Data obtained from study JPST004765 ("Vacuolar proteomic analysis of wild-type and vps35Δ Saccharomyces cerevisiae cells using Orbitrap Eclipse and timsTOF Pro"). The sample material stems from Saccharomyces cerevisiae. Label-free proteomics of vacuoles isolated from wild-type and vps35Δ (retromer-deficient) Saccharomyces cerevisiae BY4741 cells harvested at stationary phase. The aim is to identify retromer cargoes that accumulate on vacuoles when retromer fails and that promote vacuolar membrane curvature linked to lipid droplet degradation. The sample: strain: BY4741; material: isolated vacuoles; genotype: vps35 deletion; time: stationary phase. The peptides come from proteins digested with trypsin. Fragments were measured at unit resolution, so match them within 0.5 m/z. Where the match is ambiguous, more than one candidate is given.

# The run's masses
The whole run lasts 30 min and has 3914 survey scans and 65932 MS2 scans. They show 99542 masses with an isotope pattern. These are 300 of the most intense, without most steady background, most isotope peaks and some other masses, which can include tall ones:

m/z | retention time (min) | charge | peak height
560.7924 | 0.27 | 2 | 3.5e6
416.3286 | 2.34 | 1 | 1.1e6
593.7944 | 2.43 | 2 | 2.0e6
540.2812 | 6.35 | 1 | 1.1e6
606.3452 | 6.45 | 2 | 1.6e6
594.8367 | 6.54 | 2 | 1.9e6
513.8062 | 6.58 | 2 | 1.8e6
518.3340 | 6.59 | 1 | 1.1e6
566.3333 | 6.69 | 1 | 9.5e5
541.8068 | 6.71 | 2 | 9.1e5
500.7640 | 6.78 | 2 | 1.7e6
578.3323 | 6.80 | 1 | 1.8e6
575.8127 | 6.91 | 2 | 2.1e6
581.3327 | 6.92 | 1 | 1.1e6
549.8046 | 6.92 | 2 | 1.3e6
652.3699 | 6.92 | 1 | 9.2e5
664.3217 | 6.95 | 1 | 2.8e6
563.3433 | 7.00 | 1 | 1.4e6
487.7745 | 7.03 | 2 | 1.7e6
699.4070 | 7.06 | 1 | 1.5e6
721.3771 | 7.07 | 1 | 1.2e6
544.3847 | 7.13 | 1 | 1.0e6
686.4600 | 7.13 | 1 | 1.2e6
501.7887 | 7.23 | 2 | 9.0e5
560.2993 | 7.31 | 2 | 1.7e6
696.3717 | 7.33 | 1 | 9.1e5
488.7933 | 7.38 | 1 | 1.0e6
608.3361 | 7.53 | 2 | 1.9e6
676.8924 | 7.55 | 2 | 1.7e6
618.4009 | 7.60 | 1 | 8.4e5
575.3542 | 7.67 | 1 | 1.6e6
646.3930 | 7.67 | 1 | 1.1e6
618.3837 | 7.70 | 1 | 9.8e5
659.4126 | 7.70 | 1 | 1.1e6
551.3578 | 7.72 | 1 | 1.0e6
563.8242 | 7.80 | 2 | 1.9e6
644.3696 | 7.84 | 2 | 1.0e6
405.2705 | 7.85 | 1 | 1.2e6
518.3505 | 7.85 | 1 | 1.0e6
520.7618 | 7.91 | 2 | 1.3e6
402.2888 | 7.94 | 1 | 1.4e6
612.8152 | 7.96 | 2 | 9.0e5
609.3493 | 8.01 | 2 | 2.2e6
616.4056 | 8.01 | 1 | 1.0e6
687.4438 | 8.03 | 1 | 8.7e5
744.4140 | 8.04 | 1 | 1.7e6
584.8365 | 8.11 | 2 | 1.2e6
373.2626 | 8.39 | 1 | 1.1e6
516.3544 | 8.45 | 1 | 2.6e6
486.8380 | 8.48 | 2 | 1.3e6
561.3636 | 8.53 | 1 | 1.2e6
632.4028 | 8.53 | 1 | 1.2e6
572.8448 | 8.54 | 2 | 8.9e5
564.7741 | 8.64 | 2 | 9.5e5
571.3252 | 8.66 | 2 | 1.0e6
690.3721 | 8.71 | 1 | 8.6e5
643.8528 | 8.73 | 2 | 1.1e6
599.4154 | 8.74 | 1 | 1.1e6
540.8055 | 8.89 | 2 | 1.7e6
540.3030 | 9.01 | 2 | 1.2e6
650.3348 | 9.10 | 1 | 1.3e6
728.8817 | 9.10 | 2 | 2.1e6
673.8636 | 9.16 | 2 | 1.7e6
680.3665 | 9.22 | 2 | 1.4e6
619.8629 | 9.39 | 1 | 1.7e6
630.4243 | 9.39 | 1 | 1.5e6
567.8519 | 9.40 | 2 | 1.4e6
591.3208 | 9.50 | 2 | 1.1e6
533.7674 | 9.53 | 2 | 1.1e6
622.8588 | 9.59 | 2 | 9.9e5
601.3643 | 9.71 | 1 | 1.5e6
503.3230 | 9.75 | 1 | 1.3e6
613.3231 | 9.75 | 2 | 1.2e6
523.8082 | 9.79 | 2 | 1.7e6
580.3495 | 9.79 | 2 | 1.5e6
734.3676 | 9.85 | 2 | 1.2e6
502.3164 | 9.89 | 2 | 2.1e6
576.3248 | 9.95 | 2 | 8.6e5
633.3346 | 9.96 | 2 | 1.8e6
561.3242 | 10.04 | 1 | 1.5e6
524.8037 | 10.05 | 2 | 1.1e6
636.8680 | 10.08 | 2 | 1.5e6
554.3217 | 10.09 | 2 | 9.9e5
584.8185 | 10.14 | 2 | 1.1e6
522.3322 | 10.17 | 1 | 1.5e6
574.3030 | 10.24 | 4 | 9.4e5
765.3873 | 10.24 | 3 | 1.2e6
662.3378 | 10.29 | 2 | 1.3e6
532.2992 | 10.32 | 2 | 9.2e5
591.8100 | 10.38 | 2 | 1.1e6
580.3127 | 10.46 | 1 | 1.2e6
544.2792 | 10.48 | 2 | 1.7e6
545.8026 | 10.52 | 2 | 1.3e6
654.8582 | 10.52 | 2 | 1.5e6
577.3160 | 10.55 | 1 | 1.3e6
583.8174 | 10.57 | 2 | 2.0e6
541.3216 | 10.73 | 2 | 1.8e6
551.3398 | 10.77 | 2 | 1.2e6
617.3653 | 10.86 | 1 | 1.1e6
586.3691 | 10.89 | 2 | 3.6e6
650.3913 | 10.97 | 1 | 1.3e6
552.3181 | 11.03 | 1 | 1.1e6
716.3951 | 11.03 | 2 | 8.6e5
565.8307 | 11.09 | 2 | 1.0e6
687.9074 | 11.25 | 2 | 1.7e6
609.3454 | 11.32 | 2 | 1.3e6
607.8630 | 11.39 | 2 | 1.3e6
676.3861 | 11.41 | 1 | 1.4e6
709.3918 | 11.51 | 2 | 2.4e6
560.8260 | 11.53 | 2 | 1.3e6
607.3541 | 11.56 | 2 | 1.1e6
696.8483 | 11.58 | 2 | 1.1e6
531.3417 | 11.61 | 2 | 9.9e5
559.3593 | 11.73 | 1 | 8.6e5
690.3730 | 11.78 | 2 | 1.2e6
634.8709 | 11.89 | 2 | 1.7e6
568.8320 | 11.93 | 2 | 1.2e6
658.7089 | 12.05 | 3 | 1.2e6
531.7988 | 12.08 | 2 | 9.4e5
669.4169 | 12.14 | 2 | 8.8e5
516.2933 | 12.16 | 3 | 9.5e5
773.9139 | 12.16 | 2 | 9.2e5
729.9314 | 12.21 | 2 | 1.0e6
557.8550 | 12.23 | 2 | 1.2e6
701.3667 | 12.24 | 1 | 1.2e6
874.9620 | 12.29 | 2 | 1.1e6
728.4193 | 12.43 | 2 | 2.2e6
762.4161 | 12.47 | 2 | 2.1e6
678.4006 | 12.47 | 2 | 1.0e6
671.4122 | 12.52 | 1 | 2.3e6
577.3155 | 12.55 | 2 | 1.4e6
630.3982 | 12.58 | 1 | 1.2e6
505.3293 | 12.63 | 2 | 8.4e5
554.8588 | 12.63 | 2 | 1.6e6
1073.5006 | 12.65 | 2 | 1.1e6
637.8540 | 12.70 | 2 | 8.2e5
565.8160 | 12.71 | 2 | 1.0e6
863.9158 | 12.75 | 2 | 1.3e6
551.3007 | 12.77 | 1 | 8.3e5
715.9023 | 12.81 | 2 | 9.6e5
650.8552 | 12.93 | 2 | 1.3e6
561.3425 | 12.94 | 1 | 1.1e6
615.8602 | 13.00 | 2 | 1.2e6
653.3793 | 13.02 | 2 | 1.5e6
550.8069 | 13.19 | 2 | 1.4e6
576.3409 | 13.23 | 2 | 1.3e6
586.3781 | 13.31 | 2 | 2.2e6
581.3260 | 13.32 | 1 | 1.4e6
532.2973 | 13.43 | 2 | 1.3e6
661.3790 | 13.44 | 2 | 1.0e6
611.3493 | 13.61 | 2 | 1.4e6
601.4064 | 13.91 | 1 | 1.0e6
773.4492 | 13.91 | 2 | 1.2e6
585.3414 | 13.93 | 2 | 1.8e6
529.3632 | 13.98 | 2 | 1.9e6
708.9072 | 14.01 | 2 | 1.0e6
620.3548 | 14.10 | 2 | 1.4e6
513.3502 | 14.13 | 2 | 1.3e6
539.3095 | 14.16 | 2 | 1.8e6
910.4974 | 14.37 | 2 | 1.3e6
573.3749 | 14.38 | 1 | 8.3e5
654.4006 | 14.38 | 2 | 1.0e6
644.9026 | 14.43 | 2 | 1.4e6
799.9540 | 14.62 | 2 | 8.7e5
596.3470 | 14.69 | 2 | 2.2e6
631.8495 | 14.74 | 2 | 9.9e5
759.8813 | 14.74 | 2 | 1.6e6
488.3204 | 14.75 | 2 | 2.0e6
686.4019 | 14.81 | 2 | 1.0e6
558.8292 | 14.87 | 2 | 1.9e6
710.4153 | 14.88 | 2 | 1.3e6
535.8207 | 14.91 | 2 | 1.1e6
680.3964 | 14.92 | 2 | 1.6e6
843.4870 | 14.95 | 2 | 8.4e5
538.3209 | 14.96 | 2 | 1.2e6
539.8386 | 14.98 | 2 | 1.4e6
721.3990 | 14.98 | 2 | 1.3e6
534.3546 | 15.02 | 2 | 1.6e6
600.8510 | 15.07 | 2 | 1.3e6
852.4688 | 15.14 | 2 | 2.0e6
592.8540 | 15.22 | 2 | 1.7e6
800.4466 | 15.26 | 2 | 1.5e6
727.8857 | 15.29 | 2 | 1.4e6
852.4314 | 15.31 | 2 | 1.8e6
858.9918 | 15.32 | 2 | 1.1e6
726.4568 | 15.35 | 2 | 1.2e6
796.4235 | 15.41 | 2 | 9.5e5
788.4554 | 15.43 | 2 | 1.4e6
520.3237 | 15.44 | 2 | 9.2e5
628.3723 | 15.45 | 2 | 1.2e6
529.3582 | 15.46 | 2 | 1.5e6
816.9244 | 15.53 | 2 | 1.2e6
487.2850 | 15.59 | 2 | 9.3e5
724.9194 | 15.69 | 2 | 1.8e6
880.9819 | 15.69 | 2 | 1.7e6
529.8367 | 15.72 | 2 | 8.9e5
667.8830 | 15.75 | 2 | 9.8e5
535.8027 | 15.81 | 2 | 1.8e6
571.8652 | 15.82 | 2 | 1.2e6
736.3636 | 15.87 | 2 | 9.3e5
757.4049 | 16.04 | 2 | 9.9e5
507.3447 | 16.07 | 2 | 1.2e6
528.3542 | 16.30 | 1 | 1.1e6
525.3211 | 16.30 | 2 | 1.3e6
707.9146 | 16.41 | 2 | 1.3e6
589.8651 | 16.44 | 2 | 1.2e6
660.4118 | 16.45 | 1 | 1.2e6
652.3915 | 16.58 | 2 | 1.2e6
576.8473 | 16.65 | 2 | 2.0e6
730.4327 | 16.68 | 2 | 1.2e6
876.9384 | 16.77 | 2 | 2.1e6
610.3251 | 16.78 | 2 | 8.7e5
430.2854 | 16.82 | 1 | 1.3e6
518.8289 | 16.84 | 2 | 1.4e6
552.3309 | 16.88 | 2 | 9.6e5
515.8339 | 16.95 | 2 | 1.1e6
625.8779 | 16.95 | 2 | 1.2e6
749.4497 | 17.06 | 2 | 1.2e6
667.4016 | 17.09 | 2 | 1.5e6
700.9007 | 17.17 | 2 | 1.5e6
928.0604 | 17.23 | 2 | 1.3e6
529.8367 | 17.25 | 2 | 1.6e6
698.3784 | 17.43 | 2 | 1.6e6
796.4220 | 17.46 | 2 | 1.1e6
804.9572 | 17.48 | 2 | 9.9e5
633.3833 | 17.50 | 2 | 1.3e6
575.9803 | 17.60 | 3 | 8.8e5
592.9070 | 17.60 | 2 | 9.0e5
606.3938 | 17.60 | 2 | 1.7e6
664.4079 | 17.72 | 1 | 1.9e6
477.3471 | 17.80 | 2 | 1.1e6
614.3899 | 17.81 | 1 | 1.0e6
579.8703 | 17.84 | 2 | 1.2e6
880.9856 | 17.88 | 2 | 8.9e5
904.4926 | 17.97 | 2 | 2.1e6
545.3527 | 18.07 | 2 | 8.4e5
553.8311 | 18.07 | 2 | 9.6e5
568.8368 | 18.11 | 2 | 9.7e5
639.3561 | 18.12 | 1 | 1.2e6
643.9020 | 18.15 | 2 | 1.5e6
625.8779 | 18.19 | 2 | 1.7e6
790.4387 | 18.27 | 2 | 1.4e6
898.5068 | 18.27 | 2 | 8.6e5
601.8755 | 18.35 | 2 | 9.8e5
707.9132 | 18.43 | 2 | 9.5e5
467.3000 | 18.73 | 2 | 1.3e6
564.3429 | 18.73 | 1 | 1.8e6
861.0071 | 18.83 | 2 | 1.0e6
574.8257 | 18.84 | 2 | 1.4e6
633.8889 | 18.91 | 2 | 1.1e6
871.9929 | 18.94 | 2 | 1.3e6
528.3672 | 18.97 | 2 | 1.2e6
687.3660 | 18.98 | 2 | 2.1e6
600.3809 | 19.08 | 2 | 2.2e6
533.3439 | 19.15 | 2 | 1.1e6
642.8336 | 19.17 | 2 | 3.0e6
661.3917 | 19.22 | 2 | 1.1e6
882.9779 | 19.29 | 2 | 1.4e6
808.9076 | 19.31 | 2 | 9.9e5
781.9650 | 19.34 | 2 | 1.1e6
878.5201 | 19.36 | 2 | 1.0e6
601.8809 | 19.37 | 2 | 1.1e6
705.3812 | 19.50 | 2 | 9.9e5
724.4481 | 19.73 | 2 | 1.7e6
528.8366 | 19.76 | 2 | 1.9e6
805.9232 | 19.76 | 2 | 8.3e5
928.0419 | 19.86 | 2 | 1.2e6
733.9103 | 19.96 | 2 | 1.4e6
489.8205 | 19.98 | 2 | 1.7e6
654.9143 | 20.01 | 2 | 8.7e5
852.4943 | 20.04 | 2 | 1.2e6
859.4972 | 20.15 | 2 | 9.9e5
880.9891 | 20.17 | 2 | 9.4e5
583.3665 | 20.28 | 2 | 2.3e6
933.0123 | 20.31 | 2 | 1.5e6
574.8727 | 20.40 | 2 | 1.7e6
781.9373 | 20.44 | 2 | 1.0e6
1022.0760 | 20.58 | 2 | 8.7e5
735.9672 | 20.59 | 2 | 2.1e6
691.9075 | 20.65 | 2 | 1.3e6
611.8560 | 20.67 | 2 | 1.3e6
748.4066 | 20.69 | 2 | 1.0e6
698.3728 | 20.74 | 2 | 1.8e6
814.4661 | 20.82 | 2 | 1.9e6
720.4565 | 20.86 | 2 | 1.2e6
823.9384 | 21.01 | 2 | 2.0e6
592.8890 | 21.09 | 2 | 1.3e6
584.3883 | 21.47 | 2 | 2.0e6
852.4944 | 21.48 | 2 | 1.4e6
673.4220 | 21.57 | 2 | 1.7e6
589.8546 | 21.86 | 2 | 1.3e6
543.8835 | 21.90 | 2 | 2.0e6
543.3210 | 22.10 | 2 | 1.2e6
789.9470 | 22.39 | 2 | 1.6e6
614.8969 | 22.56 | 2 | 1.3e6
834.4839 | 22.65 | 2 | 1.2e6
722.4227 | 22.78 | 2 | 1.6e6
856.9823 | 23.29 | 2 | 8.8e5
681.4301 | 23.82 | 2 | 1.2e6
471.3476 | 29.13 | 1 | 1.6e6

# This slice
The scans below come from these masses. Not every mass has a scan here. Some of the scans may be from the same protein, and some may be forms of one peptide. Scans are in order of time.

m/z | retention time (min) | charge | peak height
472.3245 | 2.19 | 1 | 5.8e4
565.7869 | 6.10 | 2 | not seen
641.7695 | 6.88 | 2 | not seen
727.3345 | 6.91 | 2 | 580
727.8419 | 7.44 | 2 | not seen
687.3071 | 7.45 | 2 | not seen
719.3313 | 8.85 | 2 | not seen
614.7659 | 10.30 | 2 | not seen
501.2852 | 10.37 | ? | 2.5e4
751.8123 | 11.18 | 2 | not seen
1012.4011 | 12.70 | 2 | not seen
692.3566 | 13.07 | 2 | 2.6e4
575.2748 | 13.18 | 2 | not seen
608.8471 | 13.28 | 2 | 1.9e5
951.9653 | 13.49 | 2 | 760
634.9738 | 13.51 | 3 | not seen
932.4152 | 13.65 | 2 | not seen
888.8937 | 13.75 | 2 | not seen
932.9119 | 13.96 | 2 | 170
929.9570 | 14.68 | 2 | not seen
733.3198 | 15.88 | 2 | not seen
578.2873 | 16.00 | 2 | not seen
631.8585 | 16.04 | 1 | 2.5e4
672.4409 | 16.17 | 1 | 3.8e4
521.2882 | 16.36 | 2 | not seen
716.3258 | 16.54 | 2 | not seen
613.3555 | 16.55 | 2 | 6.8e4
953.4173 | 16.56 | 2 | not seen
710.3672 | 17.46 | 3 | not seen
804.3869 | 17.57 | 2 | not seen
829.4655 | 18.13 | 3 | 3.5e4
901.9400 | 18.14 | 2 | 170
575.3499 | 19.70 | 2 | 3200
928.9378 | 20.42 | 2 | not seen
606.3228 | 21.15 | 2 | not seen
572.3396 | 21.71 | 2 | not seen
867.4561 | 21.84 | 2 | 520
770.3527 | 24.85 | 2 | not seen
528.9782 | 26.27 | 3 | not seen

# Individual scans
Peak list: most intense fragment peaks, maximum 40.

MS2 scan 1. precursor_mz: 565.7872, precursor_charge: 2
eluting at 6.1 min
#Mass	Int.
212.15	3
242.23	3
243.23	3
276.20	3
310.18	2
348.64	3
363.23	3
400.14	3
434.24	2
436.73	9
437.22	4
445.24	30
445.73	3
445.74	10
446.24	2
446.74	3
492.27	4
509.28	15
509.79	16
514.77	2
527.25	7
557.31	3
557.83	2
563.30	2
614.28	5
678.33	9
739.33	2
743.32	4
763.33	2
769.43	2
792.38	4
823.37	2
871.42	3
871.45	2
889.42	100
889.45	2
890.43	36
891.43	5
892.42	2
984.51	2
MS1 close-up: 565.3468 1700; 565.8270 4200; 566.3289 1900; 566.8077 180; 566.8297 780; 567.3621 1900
Fragment annotation:
ion	m/z
y2+	276.20
y3+	363.23
y4+	492.27
y5+	563.30
y6+	678.33
y7+	792.38
y8+	889.42
y8++	445.24
y9++	509.28
b2+	242.23
b9+	984.51
y8-H2O+	871.42
ID: LKPNDAESEK
Confidence in the match: very strong, 99%
Other candidates: none

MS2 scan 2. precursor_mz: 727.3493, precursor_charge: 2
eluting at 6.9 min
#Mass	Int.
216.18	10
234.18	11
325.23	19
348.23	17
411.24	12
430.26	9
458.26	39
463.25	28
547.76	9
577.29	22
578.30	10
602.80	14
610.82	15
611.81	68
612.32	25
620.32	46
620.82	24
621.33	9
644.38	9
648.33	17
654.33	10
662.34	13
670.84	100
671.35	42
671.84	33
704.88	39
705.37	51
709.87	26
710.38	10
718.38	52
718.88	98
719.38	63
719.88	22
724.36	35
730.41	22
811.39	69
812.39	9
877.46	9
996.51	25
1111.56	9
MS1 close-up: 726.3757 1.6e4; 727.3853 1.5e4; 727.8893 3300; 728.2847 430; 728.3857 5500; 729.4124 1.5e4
Fragment annotation:
ion	m/z
y2+	234.18
y3+	348.23
y4+	463.25
y5+	577.29
y6+	724.36
y7+	811.39
y8+	996.51
y9+	1111.56
y10++	620.32
y11++	670.84
b4+	458.26
b6+	730.41
b7+	877.46
b10++	610.82
b11++	654.33
y2-H2O+	216.18
b3-H2O+	325.23
a4+	430.26
p-H2O++	718.38
y5+ M+1	578.30
y7+ M+1	812.39
ID: LTQDK(cam)SFNDNSK
Confidence in the match: strong, 90%
Other candidates: none

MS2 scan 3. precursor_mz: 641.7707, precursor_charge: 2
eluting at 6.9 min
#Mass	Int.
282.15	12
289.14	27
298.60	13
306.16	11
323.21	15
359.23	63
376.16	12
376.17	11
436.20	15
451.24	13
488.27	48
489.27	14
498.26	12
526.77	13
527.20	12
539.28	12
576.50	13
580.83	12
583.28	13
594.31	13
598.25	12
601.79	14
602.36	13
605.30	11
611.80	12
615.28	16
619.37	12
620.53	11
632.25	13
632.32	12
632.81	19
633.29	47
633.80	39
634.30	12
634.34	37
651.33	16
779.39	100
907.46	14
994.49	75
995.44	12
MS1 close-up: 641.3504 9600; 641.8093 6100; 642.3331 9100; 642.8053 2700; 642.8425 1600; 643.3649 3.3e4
Fragment annotation:
ion	m/z
y3+	359.23
y4+	488.27
y5+	651.33
y7+	779.39
y8+	907.46
y9+	994.49
b2+	289.14
b3+	376.16
b6+	632.25
b6-NH3+	615.28
p-H2O++	632.81
y4+ M+1	489.27
y9+ M+1	995.44
ID: C(cam)QSQGAYEPDK
Confidence in the match: very strong, 99%
Other candidates: none

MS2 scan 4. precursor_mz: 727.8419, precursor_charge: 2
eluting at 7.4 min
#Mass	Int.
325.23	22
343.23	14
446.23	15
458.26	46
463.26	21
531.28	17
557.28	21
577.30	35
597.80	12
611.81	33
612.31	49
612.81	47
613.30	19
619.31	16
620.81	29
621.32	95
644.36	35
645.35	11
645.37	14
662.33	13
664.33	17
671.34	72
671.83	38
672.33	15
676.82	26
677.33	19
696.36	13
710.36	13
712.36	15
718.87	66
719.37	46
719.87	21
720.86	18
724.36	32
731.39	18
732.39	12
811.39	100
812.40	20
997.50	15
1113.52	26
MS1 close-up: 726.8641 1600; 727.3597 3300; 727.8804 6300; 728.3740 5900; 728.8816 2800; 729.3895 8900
Relative to scan 2, this peptide measures about 0.99 Da heavier. Recurring here: that scan's b4+, y4+, y5+, y6+, y7+, y10++ and y11++.
Fragment annotation:
ion	m/z
y4+	463.26
y5+	577.30
y6+	724.36
y7+	811.39
y8+	997.50
y10++	620.81
y11++	671.34
b3+	343.23
b4+	458.26
b5+	644.36
b6+	731.39
y4-NH3+	446.23
y11-H2O++	662.33
b3-H2O+	325.23
p-H2O++	718.87
b5+ M+1	645.35
y7+ M+1	812.40
ID: LTQDK(cm)SFNDNSK
Confidence in the match: moderate, 75%
Other candidates: other, very weak, 25%

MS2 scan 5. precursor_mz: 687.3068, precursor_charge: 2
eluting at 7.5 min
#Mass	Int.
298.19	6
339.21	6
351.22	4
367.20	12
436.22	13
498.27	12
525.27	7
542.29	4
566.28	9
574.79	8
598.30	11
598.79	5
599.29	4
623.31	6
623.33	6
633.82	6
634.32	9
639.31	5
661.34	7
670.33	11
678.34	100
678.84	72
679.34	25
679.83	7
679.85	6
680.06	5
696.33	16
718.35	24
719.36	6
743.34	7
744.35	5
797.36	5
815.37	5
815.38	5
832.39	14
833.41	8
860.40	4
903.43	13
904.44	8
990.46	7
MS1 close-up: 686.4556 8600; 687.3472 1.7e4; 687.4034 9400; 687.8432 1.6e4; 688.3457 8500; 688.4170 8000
Fragment annotation:
ion	m/z
y3+	298.19
y5+	498.27
y6+	661.34
y7+	718.35
y8+	832.39
y9+	903.43
y10+	990.46
y12++	574.79
y13++	623.33
b6+	542.29
y4-H2O+	351.22
y8-NH3+	815.38
b4-NH3+	367.20
b6-NH3+	525.27
b7-NH3+	639.31
b8-NH3+	696.33
b12-H2O++	598.30
p-H2O++	678.34
y7+ M+1	719.36
y8+ M+1	833.41
y9+ M+1	904.44
ID: QPASSANGYEAHAA
Confidence in the match: very strong, 99%
Other candidates: none

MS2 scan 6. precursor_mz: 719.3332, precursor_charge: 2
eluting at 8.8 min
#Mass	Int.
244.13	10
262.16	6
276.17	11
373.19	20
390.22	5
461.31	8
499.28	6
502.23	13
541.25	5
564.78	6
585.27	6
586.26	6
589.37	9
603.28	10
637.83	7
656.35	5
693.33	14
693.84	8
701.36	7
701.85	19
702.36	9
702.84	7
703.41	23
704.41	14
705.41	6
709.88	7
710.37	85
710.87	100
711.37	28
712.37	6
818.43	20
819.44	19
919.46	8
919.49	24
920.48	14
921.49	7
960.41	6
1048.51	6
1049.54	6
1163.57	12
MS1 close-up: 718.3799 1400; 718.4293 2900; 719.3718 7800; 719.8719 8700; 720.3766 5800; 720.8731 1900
Fragment annotation:
ion	m/z
y4+	461.31
y5+	589.37
y6+	703.41
y7+	818.43
y8+	919.49
y9+	1048.51
b2+	276.17
b3+	390.22
b3-NH3+	373.19
b4-NH3+	502.23
b5-NH3+	603.28
b8-NH3+	960.41
p-H2O++	710.37
y6+ M+1	704.41
y8+ M+1	920.48
ID: QFNETDNQNSLK
Confidence in the match: very strong, 99%
Other candidates: none

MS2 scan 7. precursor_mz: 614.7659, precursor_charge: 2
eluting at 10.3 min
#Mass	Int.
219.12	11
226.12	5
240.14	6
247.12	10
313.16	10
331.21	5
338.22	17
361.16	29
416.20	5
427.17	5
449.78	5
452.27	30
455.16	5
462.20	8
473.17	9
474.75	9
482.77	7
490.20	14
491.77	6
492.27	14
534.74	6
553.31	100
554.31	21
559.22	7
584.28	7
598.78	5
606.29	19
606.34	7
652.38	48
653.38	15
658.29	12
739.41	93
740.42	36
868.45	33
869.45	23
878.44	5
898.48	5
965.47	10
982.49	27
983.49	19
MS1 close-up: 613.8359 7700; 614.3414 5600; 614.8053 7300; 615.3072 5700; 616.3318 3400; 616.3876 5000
Fragment annotation:
ion	m/z
y2+	338.22
y3+	452.27
y4+	553.31
y5+	652.38
y6+	739.41
y7+	868.45
y8+	982.49
y8++	491.77
b2+	247.12
b3+	361.16
b4+	490.20
y8-NH3+	965.47
y8-H2O++	482.77
b4-NH3+	473.17
b5-H2O+	559.22
b6-H2O+	658.29
a2+	219.12
a4+	462.20
y4+ M+1	554.31
y5+ M+1	653.38
y6+ M+1	740.42
y7+ M+1	869.45
y8+ M+1	983.49
ID: DMNESVTNYR
Confidence in the match: very strong, 99%
Other candidates: none

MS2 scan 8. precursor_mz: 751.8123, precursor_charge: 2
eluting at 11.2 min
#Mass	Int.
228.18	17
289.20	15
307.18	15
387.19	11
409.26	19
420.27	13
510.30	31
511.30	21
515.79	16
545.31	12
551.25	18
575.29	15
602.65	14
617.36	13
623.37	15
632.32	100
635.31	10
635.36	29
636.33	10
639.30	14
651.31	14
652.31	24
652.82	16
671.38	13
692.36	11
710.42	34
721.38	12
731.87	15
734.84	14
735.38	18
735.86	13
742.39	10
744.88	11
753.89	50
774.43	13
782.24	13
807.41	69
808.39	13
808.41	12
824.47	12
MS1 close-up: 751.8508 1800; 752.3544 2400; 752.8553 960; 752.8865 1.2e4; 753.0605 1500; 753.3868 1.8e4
Fragment annotation:
ion	m/z
y3+	409.26
y4+	510.30
y5+	623.37
y6+	710.42
y7+	824.47
y6-H2O+	692.36
y7-NH3+	807.41
y11++ or a6+	651.31
y7-NH3+ M+1	808.39
ID: SNC(cam)DSDNSITFSR
Confidence in the match: very strong, 99%
Other candidates: none

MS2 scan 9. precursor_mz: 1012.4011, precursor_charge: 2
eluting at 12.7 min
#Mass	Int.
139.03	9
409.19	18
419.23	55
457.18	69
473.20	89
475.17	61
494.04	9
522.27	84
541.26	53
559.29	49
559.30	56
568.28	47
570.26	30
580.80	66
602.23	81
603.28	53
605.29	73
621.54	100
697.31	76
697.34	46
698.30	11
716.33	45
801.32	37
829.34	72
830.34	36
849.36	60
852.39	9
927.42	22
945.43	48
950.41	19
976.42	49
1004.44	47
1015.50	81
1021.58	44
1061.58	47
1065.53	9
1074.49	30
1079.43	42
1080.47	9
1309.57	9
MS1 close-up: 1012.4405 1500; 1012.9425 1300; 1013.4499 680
Fragment annotation:
ion	m/z
y3+	419.23
y5+	605.29
y7+	849.36
y8+	950.41
y9+	1079.43
y11+	1309.57
b4+	473.20
b8+	945.43
b9+	1074.49
b5-H2O+	568.28
b6-H2O+	697.31
b7-NH3+	829.34
b8-H2O+	927.42
b7-NH3+ M+1	830.34
y9+ M+1	1080.47
ID: ENNDIEMVETDEGEDER
Confidence in the match: strong, 90%
Other candidates: none

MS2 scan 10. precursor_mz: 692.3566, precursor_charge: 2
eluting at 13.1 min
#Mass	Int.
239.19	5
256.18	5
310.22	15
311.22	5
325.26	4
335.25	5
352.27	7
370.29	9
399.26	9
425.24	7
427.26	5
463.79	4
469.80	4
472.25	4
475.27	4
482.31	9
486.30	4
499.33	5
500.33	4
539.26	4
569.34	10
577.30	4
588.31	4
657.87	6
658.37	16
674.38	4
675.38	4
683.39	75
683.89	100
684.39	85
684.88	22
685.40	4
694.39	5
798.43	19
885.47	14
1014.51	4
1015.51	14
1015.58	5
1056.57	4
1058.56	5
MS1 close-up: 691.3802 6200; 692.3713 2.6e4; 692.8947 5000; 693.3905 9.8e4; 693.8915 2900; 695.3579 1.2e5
Fragment annotation:
ion	m/z
y2+	310.22
y3+	425.24
y4+	588.31
y6+	798.43
y7+	885.47
y8+	1014.51
b3+	370.29
b4+	499.33
b2-H2O+	239.19
b3-H2O+	352.27
b4-NH3+	482.31
b5-NH3+	569.34
b9-H2O+	1056.57
ID: QKLESPLYDYK
Confidence in the match: strong, 90%
Other candidates: none

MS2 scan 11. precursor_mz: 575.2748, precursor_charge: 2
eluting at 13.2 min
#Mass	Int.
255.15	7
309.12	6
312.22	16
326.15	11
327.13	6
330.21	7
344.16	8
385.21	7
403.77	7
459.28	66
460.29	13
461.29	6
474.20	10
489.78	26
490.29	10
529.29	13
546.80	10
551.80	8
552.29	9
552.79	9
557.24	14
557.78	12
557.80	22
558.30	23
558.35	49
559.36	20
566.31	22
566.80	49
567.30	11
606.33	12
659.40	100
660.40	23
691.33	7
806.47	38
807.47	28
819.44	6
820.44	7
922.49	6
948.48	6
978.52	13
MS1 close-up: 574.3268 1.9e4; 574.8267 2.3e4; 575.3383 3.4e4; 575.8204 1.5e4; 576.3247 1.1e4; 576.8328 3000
Fragment annotation:
ion	m/z
y2+	312.22
y3+	459.28
y4+	558.35
y5+	659.40
y5++	330.21
y6+	806.47
y6++	403.77
y8+	978.52
y8++	489.78
y9++	546.80
b4+	344.16
b7+	691.33
b4-H2O+	326.15
b5-NH3+	474.20
b8-H2O+	820.44
p-H2O++	566.31
y3+ M+1	460.29
y4+ M+1	559.36
y5+ M+1	660.40
ID: GNGDFTVFHR
Confidence in the match: very strong, 99%
Other candidates: none

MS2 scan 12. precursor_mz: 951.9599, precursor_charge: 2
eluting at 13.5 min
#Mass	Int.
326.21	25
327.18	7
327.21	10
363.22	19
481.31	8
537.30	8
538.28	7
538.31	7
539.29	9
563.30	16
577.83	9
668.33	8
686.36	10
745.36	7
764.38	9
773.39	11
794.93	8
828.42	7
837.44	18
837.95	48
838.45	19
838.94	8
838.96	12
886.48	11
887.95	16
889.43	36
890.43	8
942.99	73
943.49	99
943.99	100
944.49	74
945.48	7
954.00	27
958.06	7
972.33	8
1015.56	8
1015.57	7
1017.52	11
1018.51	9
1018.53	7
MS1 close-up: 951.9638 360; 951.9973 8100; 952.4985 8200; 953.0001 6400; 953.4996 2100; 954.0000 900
Against scan 1, the neutral mass is about 772.35 Da heavier. Shared peaks include scan 1's y3+, y5+ and y8+.
Fragment annotation:
ion	m/z
y3+	363.22
y5+	563.30
y8+	889.43
y9+	1017.52
y15++	837.44
y16++	887.95
b3+	327.21
b6+	686.36
b7+	773.39
b8+	886.48
y15-H2O++	828.42
b5-H2O+	537.30
b6-H2O+	668.33
a7+	745.36
p-H2O++	942.99
y8+ M+1	890.43
y9+ M+1	1018.51
ID: QTPIDMSLKPNDAESEK
Confidence in the match: very strong, 99%
Other candidates: none

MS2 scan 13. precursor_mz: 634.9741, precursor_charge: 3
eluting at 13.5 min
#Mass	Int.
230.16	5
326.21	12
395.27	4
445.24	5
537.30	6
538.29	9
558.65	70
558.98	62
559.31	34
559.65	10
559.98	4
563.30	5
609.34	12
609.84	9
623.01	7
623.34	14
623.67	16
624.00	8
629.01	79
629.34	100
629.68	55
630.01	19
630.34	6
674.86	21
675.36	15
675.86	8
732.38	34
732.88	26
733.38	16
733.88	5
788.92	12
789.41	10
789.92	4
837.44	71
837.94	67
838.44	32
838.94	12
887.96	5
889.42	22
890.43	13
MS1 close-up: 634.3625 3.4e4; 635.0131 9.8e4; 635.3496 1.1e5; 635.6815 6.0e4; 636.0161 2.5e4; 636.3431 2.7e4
Same neutral mass as scan 12, in a different charge state and at about the same time. Recurring here: scan 12's y5+, y8+, y15++ and y16++.
Fragment annotation:
ion	m/z
y5+	563.30
y8+	889.42
y8++	445.24
y11++	609.34
y12++	674.86
y13++	732.38
y14++	788.92
y15++	837.44
y15+++	558.65
y16++	887.96
b2+	230.16
b5-H2O+	537.30
b5-NH3+	538.29
p-H2O+++	629.34
y8+ M+1	890.43
ID: QTPIDMSLKPNDAESEK
Confidence in the match: very strong, 99%
Other candidates: none

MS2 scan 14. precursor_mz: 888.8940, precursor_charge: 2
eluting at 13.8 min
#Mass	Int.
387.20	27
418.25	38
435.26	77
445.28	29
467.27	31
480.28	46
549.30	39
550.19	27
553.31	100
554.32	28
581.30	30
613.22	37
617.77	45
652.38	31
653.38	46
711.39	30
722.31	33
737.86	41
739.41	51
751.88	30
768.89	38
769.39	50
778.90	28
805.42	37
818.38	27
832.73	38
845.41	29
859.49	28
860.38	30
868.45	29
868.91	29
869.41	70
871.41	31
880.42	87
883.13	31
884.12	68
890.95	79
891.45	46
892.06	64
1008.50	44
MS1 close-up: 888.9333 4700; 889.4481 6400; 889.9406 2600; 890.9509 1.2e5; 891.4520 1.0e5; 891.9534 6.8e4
Relative to scan 7, this peptide measures about 548.26 Da heavier. The peaks in common include scan 7's y4+, y5+, y6+ and y7+.
Fragment annotation:
ion	m/z
y4+	553.31
y5+	652.38
y6+	739.41
y7+	868.45
y13++	778.90
b4+	435.26
b5+	549.30
y4+ M+1	554.32
ID: YGTINDMNESVTNYR
Confidence in the match: very strong, 99%
Other candidates: none

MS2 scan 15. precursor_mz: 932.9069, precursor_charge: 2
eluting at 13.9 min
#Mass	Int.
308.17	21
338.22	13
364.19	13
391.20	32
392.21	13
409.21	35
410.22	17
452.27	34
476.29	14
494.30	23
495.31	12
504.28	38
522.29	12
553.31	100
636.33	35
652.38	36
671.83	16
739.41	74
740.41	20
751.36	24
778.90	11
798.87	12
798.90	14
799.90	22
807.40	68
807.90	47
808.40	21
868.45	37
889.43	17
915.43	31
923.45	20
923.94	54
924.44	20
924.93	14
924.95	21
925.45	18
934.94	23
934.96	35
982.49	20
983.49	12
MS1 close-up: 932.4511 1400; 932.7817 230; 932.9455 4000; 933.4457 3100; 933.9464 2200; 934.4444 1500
Relative to scan 14, the neutral mass is about 88.03 Da heavier. Recurring here: that scan's y4+, y5+, y6+ and y7+.
Fragment annotation:
ion	m/z
y2+	338.22
y3+	452.27
y4+	553.31
y5+	652.38
y6+	739.41
y7+	868.45
y8+	983.49
y14++	807.90
y15++	889.43
b3+	308.17
b4+	409.21
b5+	522.29
b6+	636.33
b7+	751.36
b4-H2O+	391.20
b5-H2O+	504.28
a5+	494.30
p-H2O++	923.94
y6+ M+1	740.41
ID: SYGTINDMN(deam)ESVTNYR
Confidence in the match: weak, 60%
Other candidates: SYGTINDMNESVTNYR with an M+1 precursor, very weak, 35%
The 1 Da shift has two readings: isotope or deamidation.

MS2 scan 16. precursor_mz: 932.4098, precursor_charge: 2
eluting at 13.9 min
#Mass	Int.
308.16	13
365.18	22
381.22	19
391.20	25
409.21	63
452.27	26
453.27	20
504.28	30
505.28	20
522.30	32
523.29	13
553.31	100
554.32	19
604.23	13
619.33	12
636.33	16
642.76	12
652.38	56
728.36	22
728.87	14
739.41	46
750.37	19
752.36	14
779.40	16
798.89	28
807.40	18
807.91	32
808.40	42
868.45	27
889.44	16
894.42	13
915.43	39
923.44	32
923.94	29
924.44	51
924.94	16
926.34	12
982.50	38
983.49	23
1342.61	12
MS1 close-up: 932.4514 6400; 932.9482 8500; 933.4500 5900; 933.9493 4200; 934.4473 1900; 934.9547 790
Relative to scan 14, the neutral mass is about 87.03 Da heavier. Shared peaks include scan 14's y4+, y5+, y6+ and y7+. Moved by the same mass: that scan's b4+ to 522.30 (b5+ here), b5+ to 636.33 (b6+ here).
Fragment annotation:
ion	m/z
y3+	452.27
y4+	553.31
y5+	652.38
y6+	739.41
y7+	868.45
y8+	982.50
y11+	1342.61
y12++	728.36
y14++	807.40
b3+	308.16
b4+	409.21
b5+	522.30
b6+	636.33
b4-H2O+	391.20
b5-H2O+	504.28
b6-NH3+	619.33
a4+	381.22
p-H2O++	923.44
b5+ M+1	523.29
y4+ M+1	554.32
y8+ M+1	983.49
ID: SYGTINDMNESVTNYR
Confidence in the match: very strong, 99%
Other candidates: none

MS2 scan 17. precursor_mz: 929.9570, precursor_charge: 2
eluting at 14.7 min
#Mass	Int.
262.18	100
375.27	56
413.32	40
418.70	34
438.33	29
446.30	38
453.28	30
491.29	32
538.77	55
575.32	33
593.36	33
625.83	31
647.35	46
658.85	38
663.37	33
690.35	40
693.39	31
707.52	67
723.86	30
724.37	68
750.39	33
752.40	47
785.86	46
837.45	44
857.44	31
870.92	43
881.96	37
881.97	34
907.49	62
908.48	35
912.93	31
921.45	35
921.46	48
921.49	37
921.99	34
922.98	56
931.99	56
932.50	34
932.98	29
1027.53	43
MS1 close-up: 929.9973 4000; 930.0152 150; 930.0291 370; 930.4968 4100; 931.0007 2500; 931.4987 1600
Fragment annotation:
ion	m/z
y2+	262.18
y3+	375.27
y4+	446.30
y5+	593.36
y8+	907.49
y12++	723.86
b4+	413.32
y8+ M+1	908.48
ID: VSIIQNHC(cam)GQEFALDK
Confidence in the match: strong, 90%
Other candidates: none

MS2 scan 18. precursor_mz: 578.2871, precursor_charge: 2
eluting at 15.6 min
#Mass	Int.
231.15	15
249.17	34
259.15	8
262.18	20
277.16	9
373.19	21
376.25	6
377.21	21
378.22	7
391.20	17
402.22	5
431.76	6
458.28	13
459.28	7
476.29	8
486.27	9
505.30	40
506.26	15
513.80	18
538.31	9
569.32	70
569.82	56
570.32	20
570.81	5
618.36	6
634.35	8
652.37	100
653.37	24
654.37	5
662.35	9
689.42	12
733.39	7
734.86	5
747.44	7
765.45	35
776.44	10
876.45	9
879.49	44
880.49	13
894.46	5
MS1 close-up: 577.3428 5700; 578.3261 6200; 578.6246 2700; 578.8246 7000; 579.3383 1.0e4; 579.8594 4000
Fragment annotation:
ion	m/z
y2+	262.18
y3+	377.21
y4+	505.30
y5+	652.37
y6+	765.45
y7+	879.49
y8++	513.80
b2+	277.16
b3+	391.20
b7+	894.46
y6-H2O+	747.44
b2-H2O+	259.15
b3-H2O+	373.19
b4-H2O+	486.27
b7-H2O+	876.45
a2+	249.17
a4+	476.29
b5-NH3+ or y5-H2O+	634.35
p-H2O++	569.32
y3+ M+1	378.22
y4+ M+1	506.26
y5+ M+1	653.37
y7+ M+1	880.49
ID: EFNIFKDDK
Confidence in the match: very strong, 99%
Other candidates: none

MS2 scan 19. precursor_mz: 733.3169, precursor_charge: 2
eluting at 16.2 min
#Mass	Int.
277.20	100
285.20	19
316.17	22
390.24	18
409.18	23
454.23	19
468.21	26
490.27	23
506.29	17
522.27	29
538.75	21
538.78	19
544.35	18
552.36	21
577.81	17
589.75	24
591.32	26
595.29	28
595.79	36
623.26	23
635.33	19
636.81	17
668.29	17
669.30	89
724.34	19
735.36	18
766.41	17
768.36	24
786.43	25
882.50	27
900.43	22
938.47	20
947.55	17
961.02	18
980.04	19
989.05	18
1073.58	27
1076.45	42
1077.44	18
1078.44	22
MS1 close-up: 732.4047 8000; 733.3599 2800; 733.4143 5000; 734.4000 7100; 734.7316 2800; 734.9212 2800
Fragment annotation:
ion	m/z
y4+	522.27
y5+	669.30
y8+	1076.45
y8++	538.75
y9++	595.29
b2+	277.20
b3+	390.24
p-H2O++	724.34
y8+ M+1	1077.44
ID: YLIDEYM(ox)MESR
Confidence in the match: strong, 85%
Other candidates: YLIDEYMM(ox)ESR, very weak, 10%
Localization is not certain.

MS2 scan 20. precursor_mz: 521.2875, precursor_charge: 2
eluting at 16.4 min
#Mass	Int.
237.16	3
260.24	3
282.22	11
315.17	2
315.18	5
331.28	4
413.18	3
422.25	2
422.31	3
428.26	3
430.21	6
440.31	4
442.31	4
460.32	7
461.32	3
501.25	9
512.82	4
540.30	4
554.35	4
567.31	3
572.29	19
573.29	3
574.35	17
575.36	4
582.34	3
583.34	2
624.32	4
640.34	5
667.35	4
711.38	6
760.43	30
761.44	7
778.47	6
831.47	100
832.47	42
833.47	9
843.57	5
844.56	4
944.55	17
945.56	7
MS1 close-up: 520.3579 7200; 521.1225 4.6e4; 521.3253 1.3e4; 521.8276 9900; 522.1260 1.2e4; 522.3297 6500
Fragment annotation:
ion	m/z
y2+	260.24
y3+	331.28
y4+	460.32
y5+	574.35
y6+	760.43
y7+	831.47
y8+	944.55
b3+	282.22
b5+	582.34
b6+	711.38
y4-H2O+	442.31
a4+	440.31
a5+	554.35
y4+ M+1	461.32
y5+ M+1	575.36
y6+ M+1	761.44
y7+ M+1	832.47
y8+ M+1	945.56
ID: PIAWNEALK
Confidence in the match: very strong, 99%
Other candidates: none

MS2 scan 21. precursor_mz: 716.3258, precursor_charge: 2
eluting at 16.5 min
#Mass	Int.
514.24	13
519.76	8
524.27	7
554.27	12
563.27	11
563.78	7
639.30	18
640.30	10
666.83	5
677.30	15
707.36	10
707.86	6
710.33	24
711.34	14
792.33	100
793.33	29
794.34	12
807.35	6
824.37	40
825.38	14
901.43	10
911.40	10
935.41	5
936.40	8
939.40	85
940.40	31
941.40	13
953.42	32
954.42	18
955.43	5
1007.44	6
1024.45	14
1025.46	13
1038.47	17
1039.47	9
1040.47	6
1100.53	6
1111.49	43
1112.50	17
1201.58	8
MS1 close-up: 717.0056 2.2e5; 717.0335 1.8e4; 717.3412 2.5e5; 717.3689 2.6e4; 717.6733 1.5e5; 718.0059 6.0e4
Fragment annotation:
ion	m/z
y5+	639.30
y7+	901.43
y9+	1100.53
y10+	1201.58
y11++	666.83
b5-NH3+	514.24
p-H2O++	707.36
y5+ M+1	640.30
ID: VMTAQDFEEFSK
Confidence in the match: strong, 90%
Other candidates: none

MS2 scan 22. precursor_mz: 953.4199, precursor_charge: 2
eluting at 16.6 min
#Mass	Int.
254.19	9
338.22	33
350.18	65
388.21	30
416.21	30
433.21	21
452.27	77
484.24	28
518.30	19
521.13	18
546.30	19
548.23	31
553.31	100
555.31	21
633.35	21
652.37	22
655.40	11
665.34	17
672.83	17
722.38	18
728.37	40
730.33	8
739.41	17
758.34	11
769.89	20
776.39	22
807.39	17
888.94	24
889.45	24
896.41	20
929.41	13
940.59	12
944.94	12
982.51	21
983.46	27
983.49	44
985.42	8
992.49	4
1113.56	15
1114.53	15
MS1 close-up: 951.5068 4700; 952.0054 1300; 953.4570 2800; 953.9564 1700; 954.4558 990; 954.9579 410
Against scan 16, the neutral mass is about 42.02 Da heavier. The peaks in common include scan 16's y3+, y4+, y5+, y6+, y8+, y12++ and y14++. Moved by the same mass: scan 16's b3+ to 350.18.
Fragment annotation:
ion	m/z
y2+	338.22
y3+	452.27
y4+	553.31
y5+	652.37
y6+	739.41
y8+	982.51
y9+	1113.56
y12++	728.37
y14++	807.39
y15++	888.94
b3+	350.18
y6-NH3+	722.38
b4-H2O+	433.21
b5-H2O+	546.30
b7-NH3+	776.39
a8+	896.41
ID: (ac)-SYGTINDMNESVTNYR
Confidence in the match: very strong, 99%
Other candidates: none

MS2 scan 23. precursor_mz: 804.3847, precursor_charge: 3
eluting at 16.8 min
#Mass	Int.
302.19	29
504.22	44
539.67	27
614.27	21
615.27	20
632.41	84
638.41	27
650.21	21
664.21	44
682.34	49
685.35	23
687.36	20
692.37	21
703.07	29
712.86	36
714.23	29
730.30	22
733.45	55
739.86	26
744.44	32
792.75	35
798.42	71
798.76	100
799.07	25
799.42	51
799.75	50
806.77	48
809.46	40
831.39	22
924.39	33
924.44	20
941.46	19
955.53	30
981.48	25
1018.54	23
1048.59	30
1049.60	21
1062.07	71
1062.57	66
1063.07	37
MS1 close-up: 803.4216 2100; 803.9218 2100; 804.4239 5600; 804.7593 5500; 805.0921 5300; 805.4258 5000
Fragment annotation:
ion	m/z
y6+	632.41
y7+	733.45
y10+	1048.59
y12++	638.41
y14++	744.44
y15+++	539.67
y19++	1018.54
y20++	1062.07
b4+	504.22
b8+	924.39
b12++	682.34
b13++	739.86
y3-NH3+	302.19
b6-H2O+	614.27
b18-H2O++	981.48
y13-NH3++ or y13-H2O++	687.36
p-H2O+++	798.76
y10+ M+1	1049.60
ID: C(cam)QSQGAYEPDKVDSLTTVISGR
Confidence in the match: strong, 90%
Other candidates: none

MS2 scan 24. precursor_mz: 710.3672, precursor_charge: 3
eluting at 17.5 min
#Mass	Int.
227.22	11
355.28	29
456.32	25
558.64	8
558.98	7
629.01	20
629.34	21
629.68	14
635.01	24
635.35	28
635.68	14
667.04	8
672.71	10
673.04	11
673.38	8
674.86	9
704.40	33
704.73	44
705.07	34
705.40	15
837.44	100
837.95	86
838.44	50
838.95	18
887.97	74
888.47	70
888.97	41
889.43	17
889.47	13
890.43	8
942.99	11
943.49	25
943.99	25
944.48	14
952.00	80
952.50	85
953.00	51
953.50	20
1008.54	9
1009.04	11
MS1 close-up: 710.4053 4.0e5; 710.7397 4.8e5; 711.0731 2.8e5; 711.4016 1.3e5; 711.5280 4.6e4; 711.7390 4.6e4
Compared with scan 13, the neutral mass is about 226.18 Da heavier. The peaks in common include scan 13's y12++, y15++, y15+++ and y16++. Shifted by that mass: scan 13's b2+ to 456.32 (b4+ here).
Fragment annotation:
ion	m/z
y12++	674.86
y15++	837.44
y15+++	558.64
y16++	887.97
y17++	952.00
y17+++	635.35
y18++	1008.54
y18+++	673.04
b2+	227.22
b3+	355.28
b4+	456.32
y17-H2O++	942.99
p-H2O+++	704.73
ID: LLQTPIDMSLKPNDAESEK
Confidence in the match: strong, 90%
Other candidates: none

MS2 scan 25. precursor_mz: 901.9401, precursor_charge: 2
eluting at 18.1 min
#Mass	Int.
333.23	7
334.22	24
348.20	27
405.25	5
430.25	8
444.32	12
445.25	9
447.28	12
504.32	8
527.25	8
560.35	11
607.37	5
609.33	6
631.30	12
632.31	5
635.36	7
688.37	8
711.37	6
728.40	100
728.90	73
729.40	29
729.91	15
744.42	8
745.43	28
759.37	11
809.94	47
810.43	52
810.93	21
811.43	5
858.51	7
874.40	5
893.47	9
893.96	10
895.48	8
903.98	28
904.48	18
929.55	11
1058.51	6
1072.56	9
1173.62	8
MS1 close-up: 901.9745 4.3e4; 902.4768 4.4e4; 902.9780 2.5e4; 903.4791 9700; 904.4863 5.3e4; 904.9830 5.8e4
Fragment annotation:
ion	m/z
y2+	333.23
y3+	447.28
y4+	560.35
y5+	688.37
y6+	745.43
y7+	858.51
y8+	929.55
y13++	728.40
y14++	809.94
b3+	348.20
b4+	445.25
b6+	631.30
b7+	759.37
b8+	874.40
b10+	1058.51
y3-NH3+	430.25
b6+ M+1	632.31
ID: SPYPGEQDALGQLNWK
Confidence in the match: very strong, 99%
Other candidates: none

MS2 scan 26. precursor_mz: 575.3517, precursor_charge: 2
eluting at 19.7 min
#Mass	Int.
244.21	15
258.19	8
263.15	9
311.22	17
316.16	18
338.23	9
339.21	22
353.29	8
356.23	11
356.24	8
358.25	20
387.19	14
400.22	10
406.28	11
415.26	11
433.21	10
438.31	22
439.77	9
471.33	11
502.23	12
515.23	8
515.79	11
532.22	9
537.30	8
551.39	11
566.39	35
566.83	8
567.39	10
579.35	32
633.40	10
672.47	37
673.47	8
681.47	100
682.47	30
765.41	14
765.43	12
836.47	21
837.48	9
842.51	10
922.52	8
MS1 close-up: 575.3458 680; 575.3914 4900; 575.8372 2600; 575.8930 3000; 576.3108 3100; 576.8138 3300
Fragment annotation:
ion	m/z
y2+	244.21
y3+	358.25
y4+	471.33
y6+	681.47
b3+	356.23
b3-H2O+	338.23
b3-NH3+	339.21
y6+ M+1	682.47
ID: QNIIPILNPK
Confidence in the match: very strong, 99%
Other candidates: none

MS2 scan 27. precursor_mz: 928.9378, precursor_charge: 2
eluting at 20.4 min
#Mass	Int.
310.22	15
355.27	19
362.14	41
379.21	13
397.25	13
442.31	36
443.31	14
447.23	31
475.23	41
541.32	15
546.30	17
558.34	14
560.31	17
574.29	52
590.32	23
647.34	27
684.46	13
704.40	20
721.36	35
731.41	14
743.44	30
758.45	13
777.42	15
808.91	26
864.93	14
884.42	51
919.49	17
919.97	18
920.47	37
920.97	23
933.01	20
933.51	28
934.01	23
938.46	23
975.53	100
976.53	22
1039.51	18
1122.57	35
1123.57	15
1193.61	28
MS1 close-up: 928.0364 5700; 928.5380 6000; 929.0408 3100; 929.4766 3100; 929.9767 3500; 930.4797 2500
Fragment annotation:
ion	m/z
y2+	310.22
y3+	397.25
y4+	560.31
y5+	647.34
y8+	938.46
y9+	1039.51
y15++	864.93
b4+	355.27
b5+	442.31
b7+	704.40
b9+	919.49
b10+	976.53
y3-H2O+	379.21
y6-NH3+	777.42
b12-NH3+	1193.61
p-H2O++	919.97
b5+ M+1	443.31
ID: GALLSDFNTGSFSYSYK
Confidence in the match: very strong, 99%
Other candidates: none

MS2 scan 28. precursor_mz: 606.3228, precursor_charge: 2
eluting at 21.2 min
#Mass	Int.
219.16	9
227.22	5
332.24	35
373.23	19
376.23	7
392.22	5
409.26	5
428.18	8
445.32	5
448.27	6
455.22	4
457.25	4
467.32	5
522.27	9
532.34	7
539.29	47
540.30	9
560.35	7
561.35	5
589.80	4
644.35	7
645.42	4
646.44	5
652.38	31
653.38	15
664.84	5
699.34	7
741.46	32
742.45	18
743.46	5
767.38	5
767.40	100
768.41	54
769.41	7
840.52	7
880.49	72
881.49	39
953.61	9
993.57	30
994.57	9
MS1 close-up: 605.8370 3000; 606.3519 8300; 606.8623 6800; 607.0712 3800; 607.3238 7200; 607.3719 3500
Fragment annotation:
ion	m/z
y3+	376.23
y4+	539.29
y5+	652.38
y6+	767.40
y7+	880.49
y8+	993.57
b2+	219.16
b3+	332.24
b4+	445.32
b5+	560.35
y4-NH3+	522.27
a5+	532.34
y4+ M+1	540.30
y5+ M+1	653.38
y6+ M+1	768.41
y7+ M+1	881.49
y8+ M+1	994.57
ID: FAILDIYNSR
Confidence in the match: very strong, 99%
Other candidates: none

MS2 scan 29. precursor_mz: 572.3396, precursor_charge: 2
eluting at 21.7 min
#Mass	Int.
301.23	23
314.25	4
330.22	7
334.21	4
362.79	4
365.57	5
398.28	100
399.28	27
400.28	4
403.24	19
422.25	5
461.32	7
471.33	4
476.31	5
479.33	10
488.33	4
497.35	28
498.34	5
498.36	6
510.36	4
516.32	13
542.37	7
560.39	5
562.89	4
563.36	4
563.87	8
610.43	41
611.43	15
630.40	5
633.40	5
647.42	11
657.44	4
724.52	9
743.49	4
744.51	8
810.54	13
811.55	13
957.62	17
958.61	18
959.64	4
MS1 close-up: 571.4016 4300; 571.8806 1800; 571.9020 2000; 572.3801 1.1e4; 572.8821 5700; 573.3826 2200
Fragment annotation:
ion	m/z
y3+	301.23
y4+	398.28
y5+	497.35
y6+	610.43
y8+	810.54
y9+	957.62
b3+	334.21
b6+	647.42
b4-H2O+	403.24
b5-H2O+	516.32
b6-NH3+	630.40
y9++ or y5-H2O+	479.33
p-H2O++	563.36
y4+ M+1	399.28
y5+ M+1	498.34
y6+ M+1	611.43
ID: SVFSLIVPPGK
Confidence in the match: very strong, 99%
Other candidates: none

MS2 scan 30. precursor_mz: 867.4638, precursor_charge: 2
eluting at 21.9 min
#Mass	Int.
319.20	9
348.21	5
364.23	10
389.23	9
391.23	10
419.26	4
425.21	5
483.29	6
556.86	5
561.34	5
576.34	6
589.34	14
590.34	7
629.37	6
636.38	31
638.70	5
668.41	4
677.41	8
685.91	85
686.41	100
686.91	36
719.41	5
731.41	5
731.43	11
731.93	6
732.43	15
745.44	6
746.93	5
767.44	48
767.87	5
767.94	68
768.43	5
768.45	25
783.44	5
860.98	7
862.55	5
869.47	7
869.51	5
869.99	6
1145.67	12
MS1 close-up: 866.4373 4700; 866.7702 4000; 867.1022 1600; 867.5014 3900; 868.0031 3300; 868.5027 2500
Fragment annotation:
ion	m/z
y5+	636.38
y7+	862.55
y10+	1145.67
y12++	685.91
y13++	767.44
b3+	364.23
b5+	589.34
b6+	686.41
y6-H2O+	731.43
y6-NH3+	732.43
b6-H2O+	668.41
b5+ M+1	590.34
ID: TVYPQPADLLGIYQR
Confidence in the match: strong, 90%
Other candidates: none

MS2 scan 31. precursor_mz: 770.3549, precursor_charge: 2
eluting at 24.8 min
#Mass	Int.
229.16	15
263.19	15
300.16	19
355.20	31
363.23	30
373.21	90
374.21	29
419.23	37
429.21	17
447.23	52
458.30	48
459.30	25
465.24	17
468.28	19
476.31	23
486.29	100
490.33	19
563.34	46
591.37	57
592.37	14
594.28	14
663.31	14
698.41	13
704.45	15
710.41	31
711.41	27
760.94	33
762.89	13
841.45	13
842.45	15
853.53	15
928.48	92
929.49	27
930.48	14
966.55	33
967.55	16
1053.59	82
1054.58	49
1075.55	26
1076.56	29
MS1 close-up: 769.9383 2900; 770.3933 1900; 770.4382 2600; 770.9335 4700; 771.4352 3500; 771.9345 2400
Fragment annotation:
ion	m/z
y3+	363.23
y4+	476.31
y5+	563.34
y6+	710.41
y7+	841.45
y8+	928.48
y9+	1075.55
b4+	465.24
y4-H2O+	458.30
b3-H2O+	300.16
b4-H2O+	447.23
b5-H2O+	594.28
y8+ M+1	929.49
ID: ESTFFSMFSITDK
Confidence in the match: very strong, 99%
Other candidates: none

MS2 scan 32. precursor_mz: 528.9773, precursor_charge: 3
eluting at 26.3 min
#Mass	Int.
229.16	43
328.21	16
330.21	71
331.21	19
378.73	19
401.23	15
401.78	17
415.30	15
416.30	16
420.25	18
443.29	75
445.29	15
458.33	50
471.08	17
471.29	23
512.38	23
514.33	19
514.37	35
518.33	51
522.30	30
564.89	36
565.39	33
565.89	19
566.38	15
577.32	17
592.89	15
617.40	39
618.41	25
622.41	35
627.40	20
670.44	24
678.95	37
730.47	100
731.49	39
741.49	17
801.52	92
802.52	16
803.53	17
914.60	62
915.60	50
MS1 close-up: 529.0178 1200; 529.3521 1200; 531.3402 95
Fragment annotation:
ion	m/z
y4+	518.33
y5+	617.40
y6+	730.47
y7+	801.52
y7++	401.23
y8+	914.60
y9++	514.37
y10++	564.89
y11++	622.41
y11+++	415.30
y12++	678.95
b2+	229.16
y6+ M+1	731.49
y7+ M+1	802.52
ID: EVIDTILALVK(cam)DAK
Confidence in the match: moderate, 65%
Other candidates: EVIDTILALVKDAK(cam), very weak, 5%; other, very weak, 30%
Localization is not certain.

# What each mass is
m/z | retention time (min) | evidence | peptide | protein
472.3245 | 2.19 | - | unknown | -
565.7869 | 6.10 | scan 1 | LKPNDAESEK | PDC1
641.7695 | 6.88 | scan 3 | C(cam)QSQGAYEPDK | ATG22
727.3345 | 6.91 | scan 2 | LTQDK(cam)SFNDNSK | PDC1
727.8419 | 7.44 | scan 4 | LTQDK(cm)SFNDNSK (uncertain) | PDC1, if the peptide is right
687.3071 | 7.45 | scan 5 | QPASSANGYEAHAA | IST2
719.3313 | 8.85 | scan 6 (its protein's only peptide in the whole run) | QFNETDNQNSLK | TAF13 (rests on one peptide)
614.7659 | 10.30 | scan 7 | DMNESVTNYR | ATG22
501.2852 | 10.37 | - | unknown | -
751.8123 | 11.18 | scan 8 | SNC(cam)DSDNSITFSR | ULP1
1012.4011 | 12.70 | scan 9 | ENNDIEMVETDEGEDER | TGL4
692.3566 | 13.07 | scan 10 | QKLESPLYDYK | TGL4
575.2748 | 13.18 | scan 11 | GNGDFTVFHR | PDC1 (or a close relative)
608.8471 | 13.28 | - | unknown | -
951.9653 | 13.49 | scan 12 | QTPIDMSLKPNDAESEK | PDC1
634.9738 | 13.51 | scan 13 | QTPIDMSLKPNDAESEK | PDC1
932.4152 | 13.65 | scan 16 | SYGTINDMNESVTNYR | ATG22
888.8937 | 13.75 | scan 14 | YGTINDMNESVTNYR | ATG22
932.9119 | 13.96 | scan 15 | SYGTINDMN(deam)ESVTNYR (uncertain) | ATG22
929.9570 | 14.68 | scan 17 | VSIIQNHC(cam)GQEFALDK | TGL4
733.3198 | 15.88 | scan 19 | YLIDEYM(ox)MESR (site uncertain) | TGL4
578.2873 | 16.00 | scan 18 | EFNIFKDDK | TGL4
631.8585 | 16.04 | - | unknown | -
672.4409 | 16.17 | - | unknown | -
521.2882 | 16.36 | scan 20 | PIAWNEALK | LYS9
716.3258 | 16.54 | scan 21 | VMTAQDFEEFSK | ADA2
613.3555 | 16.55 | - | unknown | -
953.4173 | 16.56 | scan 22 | (ac)-SYGTINDMNESVTNYR | ATG22
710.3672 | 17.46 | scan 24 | LLQTPIDMSLKPNDAESEK | PDC1
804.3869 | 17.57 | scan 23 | C(cam)QSQGAYEPDKVDSLTTVISGR | ATG22
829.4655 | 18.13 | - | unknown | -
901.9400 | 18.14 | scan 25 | SPYPGEQDALGQLNWK | ATG22
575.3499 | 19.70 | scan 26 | QNIIPILNPK | TGL4
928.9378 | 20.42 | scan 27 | GALLSDFNTGSFSYSYK | PDC1 (or a close relative)
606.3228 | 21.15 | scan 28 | FAILDIYNSR | ADA2
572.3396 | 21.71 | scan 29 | SVFSLIVPPGK | ATG22
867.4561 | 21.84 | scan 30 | TVYPQPADLLGIYQR | TOM20
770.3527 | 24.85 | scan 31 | ESTFFSMFSITDK | ATG22
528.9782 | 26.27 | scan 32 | EVIDTILALVK(cam)DAK (uncertain) | PDC1, if the peptide is right

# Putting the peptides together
- Scans 1, 2, 11, 12, 13, 24 and 27: 6 peptides of Pyruvate decarboxylase isozyme 1 (PDC1, P06169). These scans cover residues 118-127, 180-198, 286-302 and 521-532 of its 563 residues. 2 of the peptides could also come from a close relative. Scans 4 and 32 may belong here too.
- Scans 3, 7, 14, 15, 16, 22, 23, 25, 29 and 31: 8 peptides of Autophagy-related protein 22 (ATG22, P25568). These scans cover residues 2-17, 189-210, 281-296 and 440-463 of its 528 residues.
- Scans 9, 10, 17, 18, 19 and 26: 6 peptides of Triacylglycerol lipase 4 (TGL4, P36165). These scans cover residues 35-44, 102-118, 179-189, 240-250, 343-351 and 609-624 of its 910 residues.
- Scans 21 and 28: 2 peptides of SAGA complex subunit ADA2 (ADA2, Q02336). These scans cover residues 202-211 and 257-268 of its 434 residues.